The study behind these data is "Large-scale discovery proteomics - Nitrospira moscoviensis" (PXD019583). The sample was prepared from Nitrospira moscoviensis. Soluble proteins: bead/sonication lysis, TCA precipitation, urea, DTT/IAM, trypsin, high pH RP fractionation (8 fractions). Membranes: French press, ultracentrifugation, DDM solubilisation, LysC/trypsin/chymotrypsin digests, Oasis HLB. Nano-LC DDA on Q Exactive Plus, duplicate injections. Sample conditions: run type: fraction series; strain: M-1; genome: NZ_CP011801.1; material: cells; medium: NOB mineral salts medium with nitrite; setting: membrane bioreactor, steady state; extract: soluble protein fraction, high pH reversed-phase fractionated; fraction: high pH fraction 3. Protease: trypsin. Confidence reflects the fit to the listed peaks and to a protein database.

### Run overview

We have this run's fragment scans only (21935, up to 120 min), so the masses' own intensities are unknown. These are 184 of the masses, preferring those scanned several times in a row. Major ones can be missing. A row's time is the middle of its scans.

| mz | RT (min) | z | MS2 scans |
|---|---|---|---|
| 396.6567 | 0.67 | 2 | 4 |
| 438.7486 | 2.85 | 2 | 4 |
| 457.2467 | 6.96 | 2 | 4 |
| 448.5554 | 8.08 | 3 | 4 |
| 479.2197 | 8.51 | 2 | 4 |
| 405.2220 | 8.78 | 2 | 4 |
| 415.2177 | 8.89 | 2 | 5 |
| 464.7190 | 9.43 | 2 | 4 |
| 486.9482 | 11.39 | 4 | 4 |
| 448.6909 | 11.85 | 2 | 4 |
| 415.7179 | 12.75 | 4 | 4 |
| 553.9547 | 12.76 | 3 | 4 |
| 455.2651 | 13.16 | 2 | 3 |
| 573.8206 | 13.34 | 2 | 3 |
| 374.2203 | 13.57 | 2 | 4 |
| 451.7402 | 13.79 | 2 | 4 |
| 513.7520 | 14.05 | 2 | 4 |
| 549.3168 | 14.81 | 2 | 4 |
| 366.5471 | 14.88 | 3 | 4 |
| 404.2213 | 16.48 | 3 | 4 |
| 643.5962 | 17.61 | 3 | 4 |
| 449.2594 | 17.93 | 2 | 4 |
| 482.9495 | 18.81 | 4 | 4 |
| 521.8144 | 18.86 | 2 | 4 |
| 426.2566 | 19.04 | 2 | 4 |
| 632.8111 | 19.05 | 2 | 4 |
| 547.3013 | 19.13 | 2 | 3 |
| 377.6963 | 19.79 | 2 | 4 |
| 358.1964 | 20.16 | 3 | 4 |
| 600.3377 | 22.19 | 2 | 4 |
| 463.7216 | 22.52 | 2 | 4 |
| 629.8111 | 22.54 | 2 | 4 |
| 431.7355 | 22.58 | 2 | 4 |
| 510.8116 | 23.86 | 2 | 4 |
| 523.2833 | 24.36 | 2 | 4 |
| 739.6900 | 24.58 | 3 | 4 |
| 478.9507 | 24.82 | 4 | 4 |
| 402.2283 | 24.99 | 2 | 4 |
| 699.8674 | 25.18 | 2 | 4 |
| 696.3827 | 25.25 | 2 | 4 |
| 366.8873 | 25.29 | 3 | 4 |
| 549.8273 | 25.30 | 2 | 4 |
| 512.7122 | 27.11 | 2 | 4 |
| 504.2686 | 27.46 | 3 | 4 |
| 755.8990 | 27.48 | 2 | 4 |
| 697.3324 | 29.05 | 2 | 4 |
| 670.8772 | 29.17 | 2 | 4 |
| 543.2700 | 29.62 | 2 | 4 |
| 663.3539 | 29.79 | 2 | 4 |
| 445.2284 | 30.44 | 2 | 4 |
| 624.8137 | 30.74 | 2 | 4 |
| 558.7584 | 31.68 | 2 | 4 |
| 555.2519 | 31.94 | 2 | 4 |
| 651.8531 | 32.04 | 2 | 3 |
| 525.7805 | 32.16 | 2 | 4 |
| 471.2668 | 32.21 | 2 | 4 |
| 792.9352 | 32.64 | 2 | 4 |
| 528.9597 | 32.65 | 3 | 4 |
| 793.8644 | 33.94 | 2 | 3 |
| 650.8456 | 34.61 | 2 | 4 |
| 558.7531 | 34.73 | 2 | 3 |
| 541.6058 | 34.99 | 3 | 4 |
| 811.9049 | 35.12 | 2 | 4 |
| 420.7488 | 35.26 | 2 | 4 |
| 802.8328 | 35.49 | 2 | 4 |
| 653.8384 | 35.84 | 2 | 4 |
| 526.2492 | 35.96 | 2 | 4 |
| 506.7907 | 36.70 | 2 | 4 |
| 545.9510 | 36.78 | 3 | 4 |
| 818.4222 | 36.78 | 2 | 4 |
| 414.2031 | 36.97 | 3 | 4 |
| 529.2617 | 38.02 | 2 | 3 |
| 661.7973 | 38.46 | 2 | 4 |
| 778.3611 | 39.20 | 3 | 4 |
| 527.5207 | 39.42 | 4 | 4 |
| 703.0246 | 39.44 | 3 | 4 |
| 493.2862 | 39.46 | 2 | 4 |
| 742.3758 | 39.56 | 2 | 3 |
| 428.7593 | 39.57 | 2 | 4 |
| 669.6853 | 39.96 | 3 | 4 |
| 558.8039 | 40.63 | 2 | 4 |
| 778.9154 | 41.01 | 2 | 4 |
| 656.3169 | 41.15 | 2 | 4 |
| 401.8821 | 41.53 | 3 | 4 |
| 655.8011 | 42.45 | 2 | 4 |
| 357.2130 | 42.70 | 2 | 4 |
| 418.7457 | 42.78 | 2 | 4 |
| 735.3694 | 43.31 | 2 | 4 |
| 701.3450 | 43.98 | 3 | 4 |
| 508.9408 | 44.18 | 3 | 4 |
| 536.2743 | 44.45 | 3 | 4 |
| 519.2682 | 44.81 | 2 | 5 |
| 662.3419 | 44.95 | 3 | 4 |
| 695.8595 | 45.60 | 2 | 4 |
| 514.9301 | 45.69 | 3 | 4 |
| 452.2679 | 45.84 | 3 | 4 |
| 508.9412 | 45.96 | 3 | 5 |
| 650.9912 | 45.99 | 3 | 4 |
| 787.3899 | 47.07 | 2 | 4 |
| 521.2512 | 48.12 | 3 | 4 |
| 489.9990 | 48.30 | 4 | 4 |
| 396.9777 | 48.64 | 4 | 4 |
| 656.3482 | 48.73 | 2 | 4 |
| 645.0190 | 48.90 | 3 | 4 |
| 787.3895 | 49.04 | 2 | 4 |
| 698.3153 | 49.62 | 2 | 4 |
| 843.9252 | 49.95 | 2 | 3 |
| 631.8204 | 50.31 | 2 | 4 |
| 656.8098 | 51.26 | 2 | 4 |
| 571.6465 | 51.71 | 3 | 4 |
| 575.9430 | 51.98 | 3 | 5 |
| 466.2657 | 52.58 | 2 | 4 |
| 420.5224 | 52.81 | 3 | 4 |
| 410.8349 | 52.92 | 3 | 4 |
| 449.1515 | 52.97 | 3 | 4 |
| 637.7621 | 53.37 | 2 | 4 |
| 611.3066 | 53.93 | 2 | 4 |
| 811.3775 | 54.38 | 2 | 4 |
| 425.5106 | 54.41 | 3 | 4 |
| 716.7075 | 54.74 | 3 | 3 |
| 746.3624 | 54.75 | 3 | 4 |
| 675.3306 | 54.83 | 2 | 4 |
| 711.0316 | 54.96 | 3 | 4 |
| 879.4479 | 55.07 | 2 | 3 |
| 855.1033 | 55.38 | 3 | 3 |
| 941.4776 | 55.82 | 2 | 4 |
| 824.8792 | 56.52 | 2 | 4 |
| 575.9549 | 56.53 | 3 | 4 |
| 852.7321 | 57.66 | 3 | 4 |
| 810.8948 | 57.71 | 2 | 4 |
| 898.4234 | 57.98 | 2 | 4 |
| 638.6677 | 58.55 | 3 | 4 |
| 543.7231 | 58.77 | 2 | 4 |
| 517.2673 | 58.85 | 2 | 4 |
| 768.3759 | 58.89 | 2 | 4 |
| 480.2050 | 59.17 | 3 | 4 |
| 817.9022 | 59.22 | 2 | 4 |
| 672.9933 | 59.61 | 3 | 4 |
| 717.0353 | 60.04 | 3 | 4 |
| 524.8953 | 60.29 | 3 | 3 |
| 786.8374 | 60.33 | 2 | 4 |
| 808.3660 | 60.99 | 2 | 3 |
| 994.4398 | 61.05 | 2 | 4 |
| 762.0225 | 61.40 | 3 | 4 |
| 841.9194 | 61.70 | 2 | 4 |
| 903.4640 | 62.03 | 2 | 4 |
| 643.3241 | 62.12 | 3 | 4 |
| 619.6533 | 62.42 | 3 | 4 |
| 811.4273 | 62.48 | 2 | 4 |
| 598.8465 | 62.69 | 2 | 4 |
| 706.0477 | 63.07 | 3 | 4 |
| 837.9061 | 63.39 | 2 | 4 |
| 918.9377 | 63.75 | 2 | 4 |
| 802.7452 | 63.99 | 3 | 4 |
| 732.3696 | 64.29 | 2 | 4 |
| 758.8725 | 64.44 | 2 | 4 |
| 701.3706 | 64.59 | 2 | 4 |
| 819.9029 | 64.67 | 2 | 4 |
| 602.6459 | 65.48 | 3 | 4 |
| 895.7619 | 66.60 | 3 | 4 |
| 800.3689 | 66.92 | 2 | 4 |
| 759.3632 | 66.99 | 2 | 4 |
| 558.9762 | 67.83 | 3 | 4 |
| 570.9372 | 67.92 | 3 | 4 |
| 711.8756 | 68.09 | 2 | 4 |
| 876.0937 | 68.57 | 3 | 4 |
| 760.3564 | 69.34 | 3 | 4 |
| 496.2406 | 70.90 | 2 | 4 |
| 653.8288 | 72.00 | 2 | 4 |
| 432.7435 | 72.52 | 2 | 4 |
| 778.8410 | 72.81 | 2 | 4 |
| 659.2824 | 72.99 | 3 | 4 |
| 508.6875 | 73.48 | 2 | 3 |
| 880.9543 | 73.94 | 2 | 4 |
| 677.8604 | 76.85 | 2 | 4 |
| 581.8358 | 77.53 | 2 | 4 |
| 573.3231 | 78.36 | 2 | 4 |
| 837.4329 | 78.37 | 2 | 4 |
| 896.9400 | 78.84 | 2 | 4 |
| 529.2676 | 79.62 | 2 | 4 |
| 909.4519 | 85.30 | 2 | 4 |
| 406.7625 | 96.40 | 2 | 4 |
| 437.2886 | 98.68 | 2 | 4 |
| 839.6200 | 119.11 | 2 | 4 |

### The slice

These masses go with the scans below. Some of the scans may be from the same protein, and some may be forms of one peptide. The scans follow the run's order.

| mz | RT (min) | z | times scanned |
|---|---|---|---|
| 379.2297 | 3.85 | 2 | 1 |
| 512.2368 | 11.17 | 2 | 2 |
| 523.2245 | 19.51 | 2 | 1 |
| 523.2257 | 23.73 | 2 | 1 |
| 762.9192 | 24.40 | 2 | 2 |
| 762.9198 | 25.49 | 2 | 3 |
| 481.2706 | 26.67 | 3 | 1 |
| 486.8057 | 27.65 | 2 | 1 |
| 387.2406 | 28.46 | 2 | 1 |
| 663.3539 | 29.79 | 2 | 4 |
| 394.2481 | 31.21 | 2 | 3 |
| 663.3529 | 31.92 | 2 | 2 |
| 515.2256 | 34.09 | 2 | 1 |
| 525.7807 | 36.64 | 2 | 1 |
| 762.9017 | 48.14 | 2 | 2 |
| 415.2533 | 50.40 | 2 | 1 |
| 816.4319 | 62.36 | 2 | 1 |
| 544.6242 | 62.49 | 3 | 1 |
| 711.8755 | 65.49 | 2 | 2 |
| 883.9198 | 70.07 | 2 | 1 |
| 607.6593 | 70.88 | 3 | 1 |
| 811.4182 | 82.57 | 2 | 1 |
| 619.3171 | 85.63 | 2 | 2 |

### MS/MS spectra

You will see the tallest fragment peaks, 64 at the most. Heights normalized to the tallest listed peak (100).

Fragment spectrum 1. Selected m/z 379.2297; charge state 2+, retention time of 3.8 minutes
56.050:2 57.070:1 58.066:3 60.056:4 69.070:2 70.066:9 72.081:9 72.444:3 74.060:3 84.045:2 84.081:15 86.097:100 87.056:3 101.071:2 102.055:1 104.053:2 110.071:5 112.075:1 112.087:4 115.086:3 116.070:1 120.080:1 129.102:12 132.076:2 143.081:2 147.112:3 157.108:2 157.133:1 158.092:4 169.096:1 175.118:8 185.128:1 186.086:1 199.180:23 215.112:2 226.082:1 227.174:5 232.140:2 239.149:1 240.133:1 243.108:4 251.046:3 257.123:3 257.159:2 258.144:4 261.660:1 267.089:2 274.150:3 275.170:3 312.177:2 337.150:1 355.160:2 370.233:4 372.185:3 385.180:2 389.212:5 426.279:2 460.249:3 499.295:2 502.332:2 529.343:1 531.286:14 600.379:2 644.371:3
Peak identities:
- y1 +K, 147.11
- y2 +Q, 275.17
- y3 +N, 389.21
- y4 +A, 460.25
- y5 +A, 531.29
- y6 +L, 644.37
- b2 +IL, 227.17
- y1-H2O, 129.10
- y2-H2O, 257.16
- y2-NH3, 258.14
- y3-NH3, 372.19
- a2, 199.18
- internal-AA-CO, 115.09
- internal-AA, 143.08
- internal-LA-CO, 157.13
- internal-AN-CO, 158.09
- internal-LA, 185.13
- internal-AN, 186.09
- internal-NQ-CO, 215.11
- internal-NQ, 243.11
- internal-AAN, 257.12
- internal-AANQ, 385.18
- imm Q-NH3, 84.05
- imm K-NH3, 84.08
- imm L/I, 86.10
- imm N, 87.06
- imm Q, 101.07
Suggested sequence: ILAANQK, probability 99%
Protein: Gamma-glutamyl phosphate reductase (proA, A0A0K2GAX5)

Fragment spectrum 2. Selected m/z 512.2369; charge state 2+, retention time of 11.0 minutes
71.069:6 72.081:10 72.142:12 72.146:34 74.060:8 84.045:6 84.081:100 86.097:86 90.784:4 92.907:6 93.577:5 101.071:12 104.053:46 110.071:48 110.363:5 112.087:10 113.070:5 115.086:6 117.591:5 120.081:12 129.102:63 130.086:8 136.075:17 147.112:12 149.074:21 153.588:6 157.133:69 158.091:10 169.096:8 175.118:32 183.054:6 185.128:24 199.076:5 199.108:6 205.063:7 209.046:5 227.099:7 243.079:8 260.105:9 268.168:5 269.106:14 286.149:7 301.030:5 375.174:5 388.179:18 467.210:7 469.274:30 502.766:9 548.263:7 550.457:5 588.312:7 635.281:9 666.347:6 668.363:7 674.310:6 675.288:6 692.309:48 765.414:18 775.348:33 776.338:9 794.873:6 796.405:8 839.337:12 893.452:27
Peak identities:
- y1 +R, 175.12
- y4 +NMQ, 548.26
- y5 +S, 635.28
- y6 +G, 692.31
- y7 +M(+15.99), 839.34
- b2 +AL, 185.13
- y1-NH3, 158.09
- y2-NH3, 286.15
- y6-H2O, 674.31
- y6-NH3, 675.29
- y7-CH4SO, 775.35
- a2, 157.13
- imm Q-NH3, 84.05
- imm L/I, 86.10
- imm Q, 101.07
- imm M, 104.05
- imm R-NH3, 112.09
Suggested sequence: ALM(+15.99)GSNMQR, probability 99%
Protein: DNA-directed RNA polymerase subunit beta (rpoB, A0A0K2GAJ6)

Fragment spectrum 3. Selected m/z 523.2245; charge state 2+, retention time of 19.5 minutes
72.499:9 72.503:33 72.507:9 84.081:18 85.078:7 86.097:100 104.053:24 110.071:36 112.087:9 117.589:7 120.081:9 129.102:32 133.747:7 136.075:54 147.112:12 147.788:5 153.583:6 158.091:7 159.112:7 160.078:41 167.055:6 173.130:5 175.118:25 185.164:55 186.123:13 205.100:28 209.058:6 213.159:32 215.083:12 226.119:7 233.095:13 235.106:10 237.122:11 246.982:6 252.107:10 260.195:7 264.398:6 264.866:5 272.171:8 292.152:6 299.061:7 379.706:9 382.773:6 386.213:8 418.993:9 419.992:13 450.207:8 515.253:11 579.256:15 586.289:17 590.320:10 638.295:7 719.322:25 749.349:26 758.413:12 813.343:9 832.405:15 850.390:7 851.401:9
Peak identities:
- y1 +R, 175.12
- y4 +AM(+15.99)G, 450.21
- y5 +E, 579.26
- y7 +YA, 813.34
- b2 +MT, 233.10
- y1-NH3, 158.09
- y4-CH4SO, 386.21
- y5-CH4SO, 515.25
- y6-CH4SO, 586.29
- y7-CH4SO, 749.35
- b2-H2O, 215.08
- a2, 205.10
- imm M, 104.05
- imm R-NH3, 112.09
- imm Y, 136.08
Suggested sequence: MTYAEAM(+15.99)GR, probability 98%
Protein: Aspartate--tRNA(Asp/Asn) ligase (aspS, A0A0K2GA72)

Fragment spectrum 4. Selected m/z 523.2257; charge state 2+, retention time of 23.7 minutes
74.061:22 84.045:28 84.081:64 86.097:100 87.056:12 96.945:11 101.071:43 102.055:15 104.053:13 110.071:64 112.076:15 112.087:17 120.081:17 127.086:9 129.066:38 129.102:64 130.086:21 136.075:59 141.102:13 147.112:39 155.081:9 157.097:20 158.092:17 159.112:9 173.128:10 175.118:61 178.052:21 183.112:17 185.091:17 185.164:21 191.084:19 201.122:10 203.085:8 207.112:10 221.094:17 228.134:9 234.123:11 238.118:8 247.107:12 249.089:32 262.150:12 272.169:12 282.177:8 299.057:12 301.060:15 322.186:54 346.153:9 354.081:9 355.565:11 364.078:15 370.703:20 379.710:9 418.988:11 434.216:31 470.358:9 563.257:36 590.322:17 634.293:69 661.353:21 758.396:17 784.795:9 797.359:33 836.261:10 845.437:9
Peak identities:
- y1 +R, 175.12
- y4 +AMG, 434.22
- y5 +E, 563.26
- y6 +A, 634.29
- y7 +Y, 797.36
- b2 +M(+15.99)T, 249.09
- y1-NH3, 158.09
- y3-NH3, 346.15
- b2-CH4SO, 185.09
- a2, 221.09
- imm T, 74.06
- imm E-H2O, 84.05
- imm E, 102.06
- imm M, 104.05
- imm R-NH3, 112.09
- imm Y, 136.08
Suggested sequence: M(+15.99)TYAEAMGR, probability 99%
Protein: Aspartate--tRNA(Asp/Asn) ligase (aspS, A0A0K2GA72)

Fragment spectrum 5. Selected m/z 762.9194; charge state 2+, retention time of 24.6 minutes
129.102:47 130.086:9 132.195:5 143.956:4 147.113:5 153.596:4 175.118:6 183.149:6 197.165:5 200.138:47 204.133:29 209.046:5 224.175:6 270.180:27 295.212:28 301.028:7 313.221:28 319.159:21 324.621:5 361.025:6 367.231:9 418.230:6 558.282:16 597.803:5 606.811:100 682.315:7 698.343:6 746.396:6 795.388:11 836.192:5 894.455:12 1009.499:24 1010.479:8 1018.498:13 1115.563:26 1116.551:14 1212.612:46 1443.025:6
Peak identities:
- y1 +K, 147.11
- y2 +G, 204.13
- y3 +D, 319.16
- y4 +V, 418.23
- y7 +SQL, 746.40
- y10 +SGQ, 1018.50
- y11 +P, 1115.56
- y11^2, 558.28
- y12 +P, 1212.61
- y12^2, 606.81
- b2 +AK, 200.14
- b3 +L, 313.22
- y1-H2O, 129.10
- y1-NH3, 130.09
- y12-H2O^2, 597.80
- b3-H2O, 295.21
Suggested sequence: AKLPPSGQSQLVDGK, probability 99%
Protein: DNA-directed RNA polymerase subunit beta (rpoB, A0A0K2GAJ6)

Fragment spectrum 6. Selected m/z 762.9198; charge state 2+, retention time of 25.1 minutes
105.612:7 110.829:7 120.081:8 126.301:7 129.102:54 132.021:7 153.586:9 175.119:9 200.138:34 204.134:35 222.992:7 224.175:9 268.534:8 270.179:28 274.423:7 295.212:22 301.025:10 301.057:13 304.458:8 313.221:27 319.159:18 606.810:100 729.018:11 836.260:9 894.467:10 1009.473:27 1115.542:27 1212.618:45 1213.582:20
The same precursor as scan 5 and at about the same time. Shared peaks include scan 5's b2, b3, y2, y3, y12 and y12^2.
Peak identities:
- y2 +GK, 204.13
- y3 +D, 319.16
- y12, 1212.62
- y12^2, 606.81
- b2 +AK, 200.14
- b3 +L, 313.22
- y1-H2O, 129.10
- b3-H2O, 295.21
Suggested sequence: AKLPPSGQSQLVDGK, probability 90%
Protein: DNA-directed RNA polymerase subunit beta (rpoB, A0A0K2GAJ6)

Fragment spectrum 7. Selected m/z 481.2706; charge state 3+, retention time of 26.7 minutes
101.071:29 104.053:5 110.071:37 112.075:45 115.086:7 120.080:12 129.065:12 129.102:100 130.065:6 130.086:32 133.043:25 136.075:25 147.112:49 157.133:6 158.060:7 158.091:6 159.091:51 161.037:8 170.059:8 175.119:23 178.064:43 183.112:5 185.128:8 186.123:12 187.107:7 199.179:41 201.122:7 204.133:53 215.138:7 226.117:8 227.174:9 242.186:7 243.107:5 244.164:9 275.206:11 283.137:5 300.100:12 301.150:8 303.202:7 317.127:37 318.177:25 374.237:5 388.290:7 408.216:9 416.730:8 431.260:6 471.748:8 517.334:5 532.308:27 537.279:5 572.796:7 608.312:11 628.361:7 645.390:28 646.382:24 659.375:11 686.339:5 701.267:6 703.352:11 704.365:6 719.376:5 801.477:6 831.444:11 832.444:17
Peak identities:
- y1 +K, 147.11
- y2 +G, 204.13
- y3 +V, 303.20
- y4 +A, 374.24
- y7 +DVD, 703.35
- y8 +K, 831.44
- y10^2 +NQ, 537.28
- y11^2 +A, 572.80
- y12^2 +A, 608.31
- b2 +IL, 227.17
- y1-H2O, 129.10
- y1-NH3, 130.09
- y2-H2O, 186.12
- y2-NH3, 187.11
- y7-NH3, 686.34
- y9-NH3^2, 471.75
- a2, 199.18
- imm Q, 101.07
Suggested sequence: ILAANQKDVDAVGK, probability 99%
Protein: Gamma-glutamyl phosphate reductase (proA, A0A0K2GAX5)

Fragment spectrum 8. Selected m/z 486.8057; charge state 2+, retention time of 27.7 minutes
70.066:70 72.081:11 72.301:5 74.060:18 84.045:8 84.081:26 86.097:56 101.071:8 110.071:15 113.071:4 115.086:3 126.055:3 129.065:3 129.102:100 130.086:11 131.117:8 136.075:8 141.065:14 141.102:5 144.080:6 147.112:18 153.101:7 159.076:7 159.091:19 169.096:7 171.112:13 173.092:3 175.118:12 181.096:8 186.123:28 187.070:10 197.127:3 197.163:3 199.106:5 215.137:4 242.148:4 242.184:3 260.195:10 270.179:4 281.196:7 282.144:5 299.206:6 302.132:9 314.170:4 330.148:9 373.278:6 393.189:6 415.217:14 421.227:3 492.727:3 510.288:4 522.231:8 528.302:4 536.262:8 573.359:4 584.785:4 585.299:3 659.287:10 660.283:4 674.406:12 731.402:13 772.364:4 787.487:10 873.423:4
Peak identities:
- y1 +K, 147.11
- y2 +L, 260.20
- y3 +I, 373.28
- y5 +AE, 573.36
- y6 +T, 674.41
- y7 +L, 787.49
- b2 +GK, 186.12
- b3 +L, 299.21
- y1-H2O, 129.10
- y1-NH3, 130.09
- y2-H2O, 242.18
- b2-NH3, 169.10
- b3-H2O, 281.20
- internal-TAE, 302.13
- internal-AEI, 314.17
- internal-LTAE, 415.22
- imm T, 74.06
- imm E-H2O, 84.05
- imm K-NH3, 84.08
- imm L/I, 86.10
Suggested sequence: GKLTAEILK, probability 99%
Protein: DNA-directed RNA polymerase subunit beta (rpoB, A0A0K2GAJ6)
Probably co-isolated: ADTPPTTLHESMR [z=3] - y1 175.12, b2 187.07, y3 393.19, y4 522.23, y5 659.29, y7 873.42

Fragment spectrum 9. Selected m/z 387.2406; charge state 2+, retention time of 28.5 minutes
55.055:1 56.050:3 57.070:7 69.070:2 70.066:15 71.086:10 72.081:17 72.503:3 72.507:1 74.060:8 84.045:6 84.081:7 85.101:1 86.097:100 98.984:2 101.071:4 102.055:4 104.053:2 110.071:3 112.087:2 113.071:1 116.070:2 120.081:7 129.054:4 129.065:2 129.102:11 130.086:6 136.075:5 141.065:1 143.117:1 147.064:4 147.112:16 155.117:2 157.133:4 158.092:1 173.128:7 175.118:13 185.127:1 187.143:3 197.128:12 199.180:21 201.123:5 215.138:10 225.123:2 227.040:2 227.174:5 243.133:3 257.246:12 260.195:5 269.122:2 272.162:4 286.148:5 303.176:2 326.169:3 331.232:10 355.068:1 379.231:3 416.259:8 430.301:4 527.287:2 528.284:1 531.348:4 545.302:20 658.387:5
Peak identities:
- y1 +K, 147.11
- y2 +I, 260.20
- y3 +A, 331.23
- y4 +V, 430.30
- y5 +T, 531.35
- b2 +EL, 243.13
- y1-H2O, 129.10
- y1-NH3, 130.09
- b2-H2O, 225.12
- b3-H2O, 326.17
- a1, 102.06
- a2, 215.14
- internal-AI-CO, 157.13
- internal-TV-CO, 173.13
- internal-AI, 185.13
- internal-TV, 201.12
- internal-TVA, 272.16
- imm V, 72.08
- imm T, 74.06
- imm E-H2O, 84.05
- imm K-NH3, 84.08
- imm L/I, 86.10
Suggested sequence: ELTVAIK, probability 98%
Protein: Small ribosomal subunit protein bS18 (rpsR, A0A0K2G8B0)

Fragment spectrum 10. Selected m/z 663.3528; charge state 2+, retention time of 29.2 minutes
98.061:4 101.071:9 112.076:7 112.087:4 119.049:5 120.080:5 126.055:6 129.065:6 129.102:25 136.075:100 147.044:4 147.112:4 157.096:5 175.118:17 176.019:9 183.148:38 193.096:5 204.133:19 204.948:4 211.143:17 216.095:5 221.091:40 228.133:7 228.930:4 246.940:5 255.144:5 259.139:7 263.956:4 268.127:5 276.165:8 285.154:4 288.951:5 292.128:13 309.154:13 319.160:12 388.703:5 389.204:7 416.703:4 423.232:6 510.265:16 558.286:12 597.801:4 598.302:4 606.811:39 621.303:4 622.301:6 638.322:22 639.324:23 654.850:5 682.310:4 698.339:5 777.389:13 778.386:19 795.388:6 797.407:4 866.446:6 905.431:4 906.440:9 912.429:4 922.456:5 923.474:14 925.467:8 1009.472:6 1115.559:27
Against scan 5, this peptide measures about 199.13 Da lighter. The peaks in common include that scan's y1, y2, y3, y11, y11^2 and y12^2.
Peak identities:
- y1 +K, 147.11
- y2 +G, 204.13
- y3 +D, 319.16
- y11, 1115.56
- y11^2, 558.29
- y12^2 +P, 606.81
- b2 +LP, 211.14
- b8, 795.39
- y1-H2O, 129.10
- y12-H2O^2, 597.80
- y12-NH3^2, 598.30
- b8-H2O, 777.39
- a2, 183.15
- imm Q, 101.07
Suggested sequence: LPPSGQSQLVDGK, probability 99%
Protein: DNA-directed RNA polymerase subunit beta (rpoB, A0A0K2GAJ6)

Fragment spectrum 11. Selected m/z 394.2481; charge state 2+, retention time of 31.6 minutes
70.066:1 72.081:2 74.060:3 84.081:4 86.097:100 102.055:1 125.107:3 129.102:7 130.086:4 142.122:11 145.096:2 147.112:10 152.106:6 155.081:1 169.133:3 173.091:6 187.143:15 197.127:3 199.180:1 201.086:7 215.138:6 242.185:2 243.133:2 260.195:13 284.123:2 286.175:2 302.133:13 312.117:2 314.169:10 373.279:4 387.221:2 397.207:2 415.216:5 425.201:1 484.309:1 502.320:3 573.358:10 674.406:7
Relative to scan 8, the neutral mass is about 185.12 Da lighter. Recurring here: scan 8's y1, y2, y3, y5 and y6.
Peak identities:
- y1 +K, 147.11
- y2 +L, 260.20
- y3 +I, 373.28
- y4 +E, 502.32
- y5 +A, 573.36
- y6 +T, 674.41
- b2 +LT, 215.14
- b3 +A, 286.18
- b4 +E, 415.22
- y1-H2O, 129.10
- y1-NH3, 130.09
- y2-H2O, 242.19
- y4-H2O, 484.31
- b2-H2O, 197.13
- b4-H2O, 397.21
- a2, 187.14
- a4, 387.22
- internal-TA-CO, 145.10
- internal-TA-H2O, 155.08
- internal-TA, 173.09
- internal-AE, 201.09
- internal-EI, 243.13
- internal-TAE-H2O, 284.12
- internal-TAE, 302.13
- internal-AEI, 314.17
- imm T, 74.06
- imm K-NH3, 84.08
- imm L/I, 86.10
- imm E, 102.06
Suggested sequence: LTAEILK, probability 99%
Protein: DNA-directed RNA polymerase subunit beta (rpoB, A0A0K2GAJ6)

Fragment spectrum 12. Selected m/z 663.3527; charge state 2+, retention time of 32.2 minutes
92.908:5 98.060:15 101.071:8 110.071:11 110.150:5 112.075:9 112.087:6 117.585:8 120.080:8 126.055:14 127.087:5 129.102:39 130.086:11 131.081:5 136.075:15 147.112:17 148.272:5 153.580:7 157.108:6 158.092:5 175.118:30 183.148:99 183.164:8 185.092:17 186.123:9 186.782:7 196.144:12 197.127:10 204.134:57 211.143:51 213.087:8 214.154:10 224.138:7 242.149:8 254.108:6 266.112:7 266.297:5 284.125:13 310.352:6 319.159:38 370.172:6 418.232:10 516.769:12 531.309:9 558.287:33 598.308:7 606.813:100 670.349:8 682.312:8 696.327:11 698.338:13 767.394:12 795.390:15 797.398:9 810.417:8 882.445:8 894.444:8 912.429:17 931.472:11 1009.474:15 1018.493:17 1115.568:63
The same precursor as scan 10, but 3 min later. Shared peaks include that scan's b2, b8, y1, y2, y3, y11, y11^2 and y12^2.
Peak identities:
- y1 +K, 147.11
- y2 +G, 204.13
- y3 +D, 319.16
- y4 +V, 418.23
- y5 +L, 531.31
- y9, 931.47
- y11 +PS, 1115.57
- y11^2, 558.29
- y12^2 +P, 606.81
- b2 +LP, 211.14
- b8, 795.39
- y1-H2O, 129.10
- y1-NH3, 130.09
- y2-H2O, 186.12
- y12-NH3^2, 598.31
- a2, 183.15
- internal-PS, 185.09
- internal-QL-CO, 214.15
- internal-QL, 242.15
- internal-PSGQ, 370.17
- imm Q, 101.07
Suggested sequence: LPPSGQSQLVDGK, probability 99%
Protein: DNA-directed RNA polymerase subunit beta (rpoB, A0A0K2GAJ6)

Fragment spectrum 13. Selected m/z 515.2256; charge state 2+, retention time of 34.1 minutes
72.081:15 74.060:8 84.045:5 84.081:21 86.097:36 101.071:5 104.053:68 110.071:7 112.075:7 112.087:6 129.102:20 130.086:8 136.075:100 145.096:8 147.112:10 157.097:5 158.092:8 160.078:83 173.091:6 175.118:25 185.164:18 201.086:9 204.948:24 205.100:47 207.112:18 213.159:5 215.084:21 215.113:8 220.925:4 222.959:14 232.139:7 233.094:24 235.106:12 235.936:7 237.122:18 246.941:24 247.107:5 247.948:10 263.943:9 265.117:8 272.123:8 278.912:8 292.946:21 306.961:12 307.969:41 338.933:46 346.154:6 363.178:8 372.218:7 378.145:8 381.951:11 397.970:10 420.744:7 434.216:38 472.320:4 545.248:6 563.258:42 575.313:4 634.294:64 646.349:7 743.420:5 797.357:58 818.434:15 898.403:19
Against scan 3, this peptide measures about 16.00 Da lighter. Recurring here: scan 3's b2 and y1. Shifted by that mass: scan 3's y4 to 434.22, y5 to 563.26, y7 to 797.36.
Peak identities:
- y1 +R, 175.12
- y2 +G, 232.14
- y3 +M, 363.18
- y4 +A, 434.22
- y5 +E, 563.26
- y6 +A, 634.29
- y7 +Y, 797.36
- y8 +T, 898.40
- b2 +MT, 233.09
- y1-NH3, 158.09
- y2-NH3, 215.11
- y3-NH3, 346.15
- y5-H2O, 545.25
- b2-H2O, 215.08
- b3-H2O, 378.15
- a2, 205.10
- internal-AE-CO, 173.09
- internal-AE, 201.09
- internal-YA-CO, 207.11
- internal-YA, 235.11
- internal-TY-CO, 237.12
- internal-TY-H2O, 247.11
- internal-TY, 265.12
- internal-AEA, 272.12
- imm T, 74.06
- imm E-H2O, 84.05
- imm M, 104.05
- imm R-NH3, 112.09
- imm Y, 136.08
Suggested sequence: MTYAEAMGR, probability 99%
Protein: Aspartate--tRNA(Asp/Asn) ligase (aspS, A0A0K2GA72)

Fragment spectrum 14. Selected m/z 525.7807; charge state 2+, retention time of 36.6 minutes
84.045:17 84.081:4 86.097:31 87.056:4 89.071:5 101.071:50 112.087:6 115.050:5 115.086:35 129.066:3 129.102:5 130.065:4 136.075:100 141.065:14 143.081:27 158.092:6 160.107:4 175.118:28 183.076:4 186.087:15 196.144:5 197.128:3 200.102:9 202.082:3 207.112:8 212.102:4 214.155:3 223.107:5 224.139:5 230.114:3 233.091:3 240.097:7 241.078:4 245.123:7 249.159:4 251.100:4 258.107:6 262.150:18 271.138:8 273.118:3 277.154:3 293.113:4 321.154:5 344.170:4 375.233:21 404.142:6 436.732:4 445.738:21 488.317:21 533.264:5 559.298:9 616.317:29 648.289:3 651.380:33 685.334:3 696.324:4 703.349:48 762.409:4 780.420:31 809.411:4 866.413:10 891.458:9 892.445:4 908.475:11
Peak identities:
- y1 +R, 175.12
- y2 +S, 262.15
- y3 +L, 375.23
- y4 +L, 488.32
- y5 +Y, 651.38
- y6 +E, 780.42
- y7 +Q, 908.48
- b2 +AA, 143.08
- b3 +Q, 271.14
- y1-NH3, 158.09
- y2-NH3, 245.12
- y6-H2O, 762.41
- y7-NH3, 891.46
- y7-H2O^2, 445.74
- a2, 115.09
- internal-AQ, 200.10
- internal-QE-CO, 230.11
- internal-QE-H2O, 240.10
- internal-YL-CO, 249.16
- internal-QE, 258.11
- internal-YL, 277.15
- internal-EY, 293.11
- imm E-H2O, 84.05
- imm L/I, 86.10
- imm Q, 101.07
- imm R-NH3, 112.09
- imm Y, 136.08
Suggested sequence: AAQEYLLSR, probability 99%
Protein: Putative NAD-dependent alcohol dehydrogenase (NITMOv2_1733, A0A0K2GB28)
Probably co-isolated: GGAYSGPTWR [z=2] - b2 115.05, b3 186.09, y4 559.30, y5 616.32, y6 703.35, y7 866.41

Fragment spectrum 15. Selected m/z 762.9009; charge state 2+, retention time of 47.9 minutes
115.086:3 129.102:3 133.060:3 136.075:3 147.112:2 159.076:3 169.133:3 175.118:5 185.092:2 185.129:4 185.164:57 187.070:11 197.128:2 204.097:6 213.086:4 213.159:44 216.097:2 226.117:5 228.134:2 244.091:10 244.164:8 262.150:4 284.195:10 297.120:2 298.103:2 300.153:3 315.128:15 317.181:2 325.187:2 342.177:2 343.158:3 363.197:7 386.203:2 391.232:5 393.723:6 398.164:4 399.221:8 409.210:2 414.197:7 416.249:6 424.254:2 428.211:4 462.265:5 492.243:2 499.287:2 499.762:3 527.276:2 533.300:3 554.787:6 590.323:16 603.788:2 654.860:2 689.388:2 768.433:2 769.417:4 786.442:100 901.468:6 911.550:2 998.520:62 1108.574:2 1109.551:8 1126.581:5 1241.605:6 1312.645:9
Peak identities:
- y1 +R, 175.12
- y2 +S, 262.15
- y3 +T, 363.20
- y4 +V, 462.27
- y5 +A, 533.30
- y6 +G, 590.32
- y7 +V, 689.39
- y8 +P, 786.44
- y8^2, 393.72
- y9 +D, 901.47
- y10 +P, 998.52
- y10^2, 499.76
- y11 +Q, 1126.58
- y12 +D, 1241.61
- y13 +A, 1312.65
- b2 +VI, 213.16
- b3 +A, 284.20
- b4 +D, 399.22
- b5 +Q, 527.28
- y8-H2O, 768.43
- y8-NH3, 769.42
- y11-H2O, 1108.57
- y11-NH3, 1109.55
- y11-H2O^2, 554.79
- a2, 185.16
- a5, 499.29
- internal-AD-CO, 159.08
- internal-PV-CO, 169.13
- internal-PD-CO, 185.09
- internal-IA, 185.13
- internal-AD, 187.07
- internal-PV, 197.13
- internal-PD, 213.09
- internal-DQ-CO, 216.10
- internal-QP, 226.12
- internal-VGA, 228.13
- internal-DQ, 244.09
- internal-IAD, 300.15
- internal-ADQ, 315.13
- internal-PVGA, 325.19
- internal-PVGAV, 424.25
- internal-IADQ, 428.21
Suggested sequence: VIADQPDPVGAVTSR, probability 99%
Protein: Gamma-glutamyl phosphate reductase (proA, A0A0K2GAX5)

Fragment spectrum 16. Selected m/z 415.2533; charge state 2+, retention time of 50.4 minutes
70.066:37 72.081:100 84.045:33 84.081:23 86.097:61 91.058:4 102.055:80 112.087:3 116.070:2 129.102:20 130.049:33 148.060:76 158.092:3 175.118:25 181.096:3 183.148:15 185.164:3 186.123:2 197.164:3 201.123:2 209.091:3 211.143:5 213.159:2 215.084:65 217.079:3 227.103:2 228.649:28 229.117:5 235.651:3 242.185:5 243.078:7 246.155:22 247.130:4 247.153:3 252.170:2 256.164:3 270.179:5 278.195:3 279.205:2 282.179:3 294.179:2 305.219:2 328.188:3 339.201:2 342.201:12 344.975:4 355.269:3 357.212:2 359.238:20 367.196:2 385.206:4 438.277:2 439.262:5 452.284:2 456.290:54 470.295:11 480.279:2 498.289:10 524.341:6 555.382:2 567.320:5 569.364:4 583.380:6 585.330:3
Peak identities:
- y1 +E, 148.06
- y2 +V, 247.13
- b2 +IK, 242.19
- b3 +L, 355.27
- b4 +D, 470.30
- b4^2, 235.65
- b5 +L, 583.38
- y1-H2O, 130.05
- y2-H2O, 229.12
- y3-H2O, 342.20
- b4-H2O, 452.28
- a5, 555.38
- internal-DLV, 328.19
- internal-KLD, 357.21
- imm V, 72.08
- imm E-H2O, 84.05
- imm K-NH3, 84.08
- imm L/I, 86.10
- imm E, 102.06
Suggested sequence: IKLDLVE, probability 50%; alternatively something else, probability 50%
Protein: Aspartate--tRNA(Asp/Asn) ligase (aspS, A0A0K2GA72), if the peptide is right

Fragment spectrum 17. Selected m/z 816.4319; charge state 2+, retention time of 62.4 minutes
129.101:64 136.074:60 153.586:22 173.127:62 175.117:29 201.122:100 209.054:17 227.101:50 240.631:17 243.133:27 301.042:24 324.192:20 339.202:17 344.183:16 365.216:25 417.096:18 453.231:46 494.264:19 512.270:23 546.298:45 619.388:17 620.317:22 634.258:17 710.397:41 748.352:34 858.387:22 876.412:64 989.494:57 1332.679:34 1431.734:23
Peak identities:
- y1 +R, 175.12
- y5, 546.30
- y7 +SD, 748.35
- y8 +Q, 876.41
- y9 +I, 989.49
- y12 +TEL, 1332.68
- y13 +V, 1431.73
- b2 +TV, 201.12
- b5-H2O, 512.27
- a2, 173.13
- internal-EL, 243.13
Suggested sequence: TVVTELIQSDATAQR, probability 99%
Protein: Lipid-A-disaccharide synthase (lpxB, A0A0K2GG48)

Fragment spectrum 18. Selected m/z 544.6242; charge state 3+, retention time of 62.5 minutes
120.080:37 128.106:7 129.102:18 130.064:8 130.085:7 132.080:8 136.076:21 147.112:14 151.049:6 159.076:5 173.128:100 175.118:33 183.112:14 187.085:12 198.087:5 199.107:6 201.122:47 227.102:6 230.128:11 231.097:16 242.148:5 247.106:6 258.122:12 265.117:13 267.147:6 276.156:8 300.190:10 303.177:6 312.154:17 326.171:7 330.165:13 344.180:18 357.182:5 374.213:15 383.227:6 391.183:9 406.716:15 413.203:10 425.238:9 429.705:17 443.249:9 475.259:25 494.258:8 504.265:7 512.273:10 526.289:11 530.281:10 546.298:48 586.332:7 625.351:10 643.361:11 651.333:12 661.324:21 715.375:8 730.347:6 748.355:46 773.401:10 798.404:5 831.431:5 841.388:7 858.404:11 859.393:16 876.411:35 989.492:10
The same neutral mass as scan 17, at another charge and at about the same time. Shared peaks include that scan's b2, y1, y5, y7, y8 and y9.
Peak identities:
- y1 +R, 175.12
- y2 +Q, 303.18
- y3 +A, 374.21
- y4 +T, 475.26
- y5 +A, 546.30
- y6 +D, 661.32
- y7 +S, 748.36
- y8 +Q, 876.41
- y9 +I, 989.49
- b2 +TV, 201.12
- b3 +V, 300.19
- b5 +TE, 530.28
- b6 +L, 643.36
- y3-NH3, 357.18
- y7-H2O, 730.35
- y8-H2O, 858.40
- y8-NH3, 859.39
- y8-H2O^2, 429.71
- b2-H2O, 183.11
- b4-H2O, 383.23
- b5-H2O, 512.27
- b6-H2O, 625.35
- a2, 173.13
- internal-TE, 231.10
- internal-IQ, 242.15
- internal-VTE-H2O, 312.15
- internal-TEL-H2O, 326.17
- internal-VTE, 330.17
- internal-TEL, 344.18
- internal-VTEL, 443.25
Suggested sequence: TVVTELIQSDATAQR, probability 99%
Protein: Lipid-A-disaccharide synthase (lpxB, A0A0K2GG48)

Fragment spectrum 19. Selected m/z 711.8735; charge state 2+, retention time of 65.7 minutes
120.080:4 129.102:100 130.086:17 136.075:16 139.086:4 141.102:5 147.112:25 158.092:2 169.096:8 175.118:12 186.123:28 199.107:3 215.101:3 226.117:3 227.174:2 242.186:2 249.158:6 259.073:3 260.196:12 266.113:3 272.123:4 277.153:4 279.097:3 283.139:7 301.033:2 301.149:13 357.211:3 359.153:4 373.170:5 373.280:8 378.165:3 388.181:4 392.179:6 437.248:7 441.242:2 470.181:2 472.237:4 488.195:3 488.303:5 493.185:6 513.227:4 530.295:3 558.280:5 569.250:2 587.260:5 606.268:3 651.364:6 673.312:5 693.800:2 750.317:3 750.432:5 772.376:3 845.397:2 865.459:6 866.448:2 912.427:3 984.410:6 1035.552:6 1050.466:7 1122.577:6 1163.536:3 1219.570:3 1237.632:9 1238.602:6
Peak identities:
- y1 +K, 147.11
- y2 +I, 260.20
- y3 +L, 373.28
- y4 +D, 488.30
- y5 +Y, 651.36
- y6 +V, 750.43
- y7 +D, 865.46
- y9 +GL, 1035.55
- y10 +S, 1122.58
- y11 +D, 1237.63
- b2 +GK, 186.12
- b3 +D, 301.15
- b4 +S, 388.18
- b6 +GL, 558.28
- b7 +D, 673.31
- b8 +V, 772.38
- b10 +YD, 1050.47
- b11 +L, 1163.54
- y1-H2O, 129.10
- y1-NH3, 130.09
- y2-H2O, 242.19
- b2-NH3, 169.10
- b3-H2O, 283.14
- internal-DV, 215.10
- internal-LI, 227.17
- internal-YD, 279.10
- internal-DSGL, 373.17
- internal-DVY, 378.17
- internal-YDL, 392.18
- imm Y, 136.08
Suggested sequence: GKDSGLDVYDLIK, probability 99%
Protein: DNA-directed RNA polymerase subunit beta (rpoB, A0A0K2GAJ6)

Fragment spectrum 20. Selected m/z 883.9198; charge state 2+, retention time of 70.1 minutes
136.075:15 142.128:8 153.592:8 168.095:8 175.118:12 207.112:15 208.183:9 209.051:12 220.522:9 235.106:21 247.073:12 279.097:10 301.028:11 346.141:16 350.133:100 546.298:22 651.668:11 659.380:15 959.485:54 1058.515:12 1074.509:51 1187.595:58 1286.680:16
Peak identities:
- y1 +R, 175.12
- y6, 546.30
- y7 +I, 659.38
- y10 +GNE, 959.49
- y11 +N(+0.98), 1074.51
- y12 +L, 1187.60
- b2 +AY, 235.11
- b3 +D, 350.13
- a2, 207.11
- internal-DM, 247.07
- internal-YD, 279.10
- internal-DMV, 346.14
- imm Y, 136.08
Suggested sequence: AYDMVLN(+0.98)GNEIGGGSIR, probability 99%
Protein: Aspartate--tRNA(Asp/Asn) ligase (aspS, A0A0K2GA72)

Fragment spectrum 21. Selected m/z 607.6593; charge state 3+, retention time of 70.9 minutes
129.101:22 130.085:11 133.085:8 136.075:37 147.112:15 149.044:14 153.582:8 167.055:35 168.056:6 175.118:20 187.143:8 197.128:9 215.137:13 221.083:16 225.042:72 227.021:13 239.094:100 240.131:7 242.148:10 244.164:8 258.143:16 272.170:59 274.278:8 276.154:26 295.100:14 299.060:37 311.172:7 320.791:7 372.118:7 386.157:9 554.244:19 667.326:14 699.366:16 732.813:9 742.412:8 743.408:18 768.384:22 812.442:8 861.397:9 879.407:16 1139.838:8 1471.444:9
Peak identities:
- y1 +K, 147.11
- y2 +E, 276.15
- y4 +YD, 554.24
- y5 +L, 667.33
- y6 +T, 768.38
- b6, 699.37
- b7 +I, 812.44
- y1-H2O, 129.10
- y1-NH3, 130.09
- y2-H2O, 258.14
- y7-NH3, 879.41
- b3-H2O, 311.17
- imm Y, 136.08
Suggested sequence: AKEQIEILQTLYDEK, probability 99%
Protein: DNA-directed RNA polymerase subunit beta (rpoB, A0A0K2GAJ6)

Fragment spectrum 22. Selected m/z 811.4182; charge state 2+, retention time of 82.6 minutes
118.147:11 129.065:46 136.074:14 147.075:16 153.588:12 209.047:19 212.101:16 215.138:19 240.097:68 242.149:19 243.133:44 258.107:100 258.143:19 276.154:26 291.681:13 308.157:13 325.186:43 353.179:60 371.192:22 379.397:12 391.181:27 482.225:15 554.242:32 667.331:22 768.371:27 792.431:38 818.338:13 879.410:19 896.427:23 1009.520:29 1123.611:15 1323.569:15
Compared with scan 21, this peptide measures about 199.13 Da lighter. The peaks in common include that scan's y2, y4, y5 and y6.
Peak identities:
- y2 +EK, 276.15
- y3 +D, 391.18
- y4 +Y, 554.24
- y5 +L, 667.33
- y6 +T, 768.37
- y7 +Q, 896.43
- y8 +L, 1009.52
- b2 +EQ, 258.11
- b3 +I, 371.19
- y2-H2O, 258.14
- y7-NH3, 879.41
- b2-H2O, 240.10
- b3-H2O, 353.18
- b4-H2O, 482.23
- internal-TL, 215.14
- internal-QI, 242.15
- internal-IE, 243.13
- imm Y, 136.07
Suggested sequence: EQIEILQTLYDEK, probability 99%
Protein: DNA-directed RNA polymerase subunit beta (rpoB, A0A0K2GAJ6)

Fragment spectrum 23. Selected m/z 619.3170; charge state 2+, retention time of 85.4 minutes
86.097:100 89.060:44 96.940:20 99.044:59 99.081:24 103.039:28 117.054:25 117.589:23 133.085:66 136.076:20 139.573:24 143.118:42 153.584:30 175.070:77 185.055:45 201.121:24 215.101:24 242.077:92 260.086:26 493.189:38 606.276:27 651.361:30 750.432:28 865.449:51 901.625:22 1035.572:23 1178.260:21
Relative to scan 19, the neutral mass is about 185.11 Da lighter. Recurring here: scan 19's y5, y6 and y9.
Peak identities:
- y5, 651.36
- y6 +V, 750.43
- y9 +GLD, 1035.57
- b3 +DSG, 260.09
- b2-H2O, 185.06
- b3-H2O, 242.08
- a2, 175.07
- internal-DV, 215.10
- imm L/I, 86.10
- imm Y, 136.08
Suggested sequence: DSGLDVYDLIK, probability 90%
Protein: DNA-directed RNA polymerase subunit beta (rpoB, A0A0K2GAJ6)

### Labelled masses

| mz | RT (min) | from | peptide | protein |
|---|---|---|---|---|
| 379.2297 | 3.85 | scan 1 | ILAANQK | proA |
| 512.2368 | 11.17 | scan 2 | ALM(+15.99)GSNMQR | rpoB |
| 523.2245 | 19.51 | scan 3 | MTYAEAM(+15.99)GR | aspS |
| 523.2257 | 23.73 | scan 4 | M(+15.99)TYAEAMGR | aspS |
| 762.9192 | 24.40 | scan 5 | AKLPPSGQSQLVDGK | rpoB |
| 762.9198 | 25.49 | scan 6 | AKLPPSGQSQLVDGK | rpoB |
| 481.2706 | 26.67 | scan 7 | ILAANQKDVDAVGK | proA |
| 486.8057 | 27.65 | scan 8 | GKLTAEILK | rpoB |
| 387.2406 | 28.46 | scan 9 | ELTVAIK | rpsR |
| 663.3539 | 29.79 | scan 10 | LPPSGQSQLVDGK | rpoB |
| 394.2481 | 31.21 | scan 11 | LTAEILK | rpoB |
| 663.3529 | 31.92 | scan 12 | LPPSGQSQLVDGK | rpoB |
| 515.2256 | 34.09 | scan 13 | MTYAEAMGR | aspS |
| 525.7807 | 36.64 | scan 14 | AAQEYLLSR | Putative NAD-dependent alcohol dehydrogenase (A0A0K2GB28) |
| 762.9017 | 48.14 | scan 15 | VIADQPDPVGAVTSR | proA |
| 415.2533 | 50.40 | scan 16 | IKLDLVE (only a guess) | aspS, if the peptide is right |
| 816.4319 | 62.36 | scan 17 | TVVTELIQSDATAQR | lpxB |
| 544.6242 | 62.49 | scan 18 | TVVTELIQSDATAQR | lpxB |
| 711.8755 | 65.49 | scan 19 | GKDSGLDVYDLIK | rpoB |
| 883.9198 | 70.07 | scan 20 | AYDMVLN(+0.98)GNEIGGGSIR | aspS |
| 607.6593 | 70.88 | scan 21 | AKEQIEILQTLYDEK | rpoB |
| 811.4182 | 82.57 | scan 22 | EQIEILQTLYDEK | rpoB |
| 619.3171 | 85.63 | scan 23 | DSGLDVYDLIK | rpoB |

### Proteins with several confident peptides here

- Scans 1, 7 and 15: 3 peptides of Gamma-glutamyl phosphate reductase (proA, A0A0K2GAX5). These scans cover residues 50-63 and 97-111 of its 454 residues.
- Scans 2, 5, 6, 8, 10, 11, 12, 19, 21, 22 and 23: 9 peptides of DNA-directed RNA polymerase subunit beta (rpoB, A0A0K2GAJ6). These scans cover residues 686-694, 751-763, 1010-1018, 1046-1060 and 1176-1190 of its 1318 residues.
- Scans 3, 4, 13 and 20: 2 peptides of Aspartate--tRNA(Asp/Asn) ligase (aspS, A0A0K2GA72). These scans cover residues 276-284 and 473-489 of its 587 residues. Scan 16 may belong here too.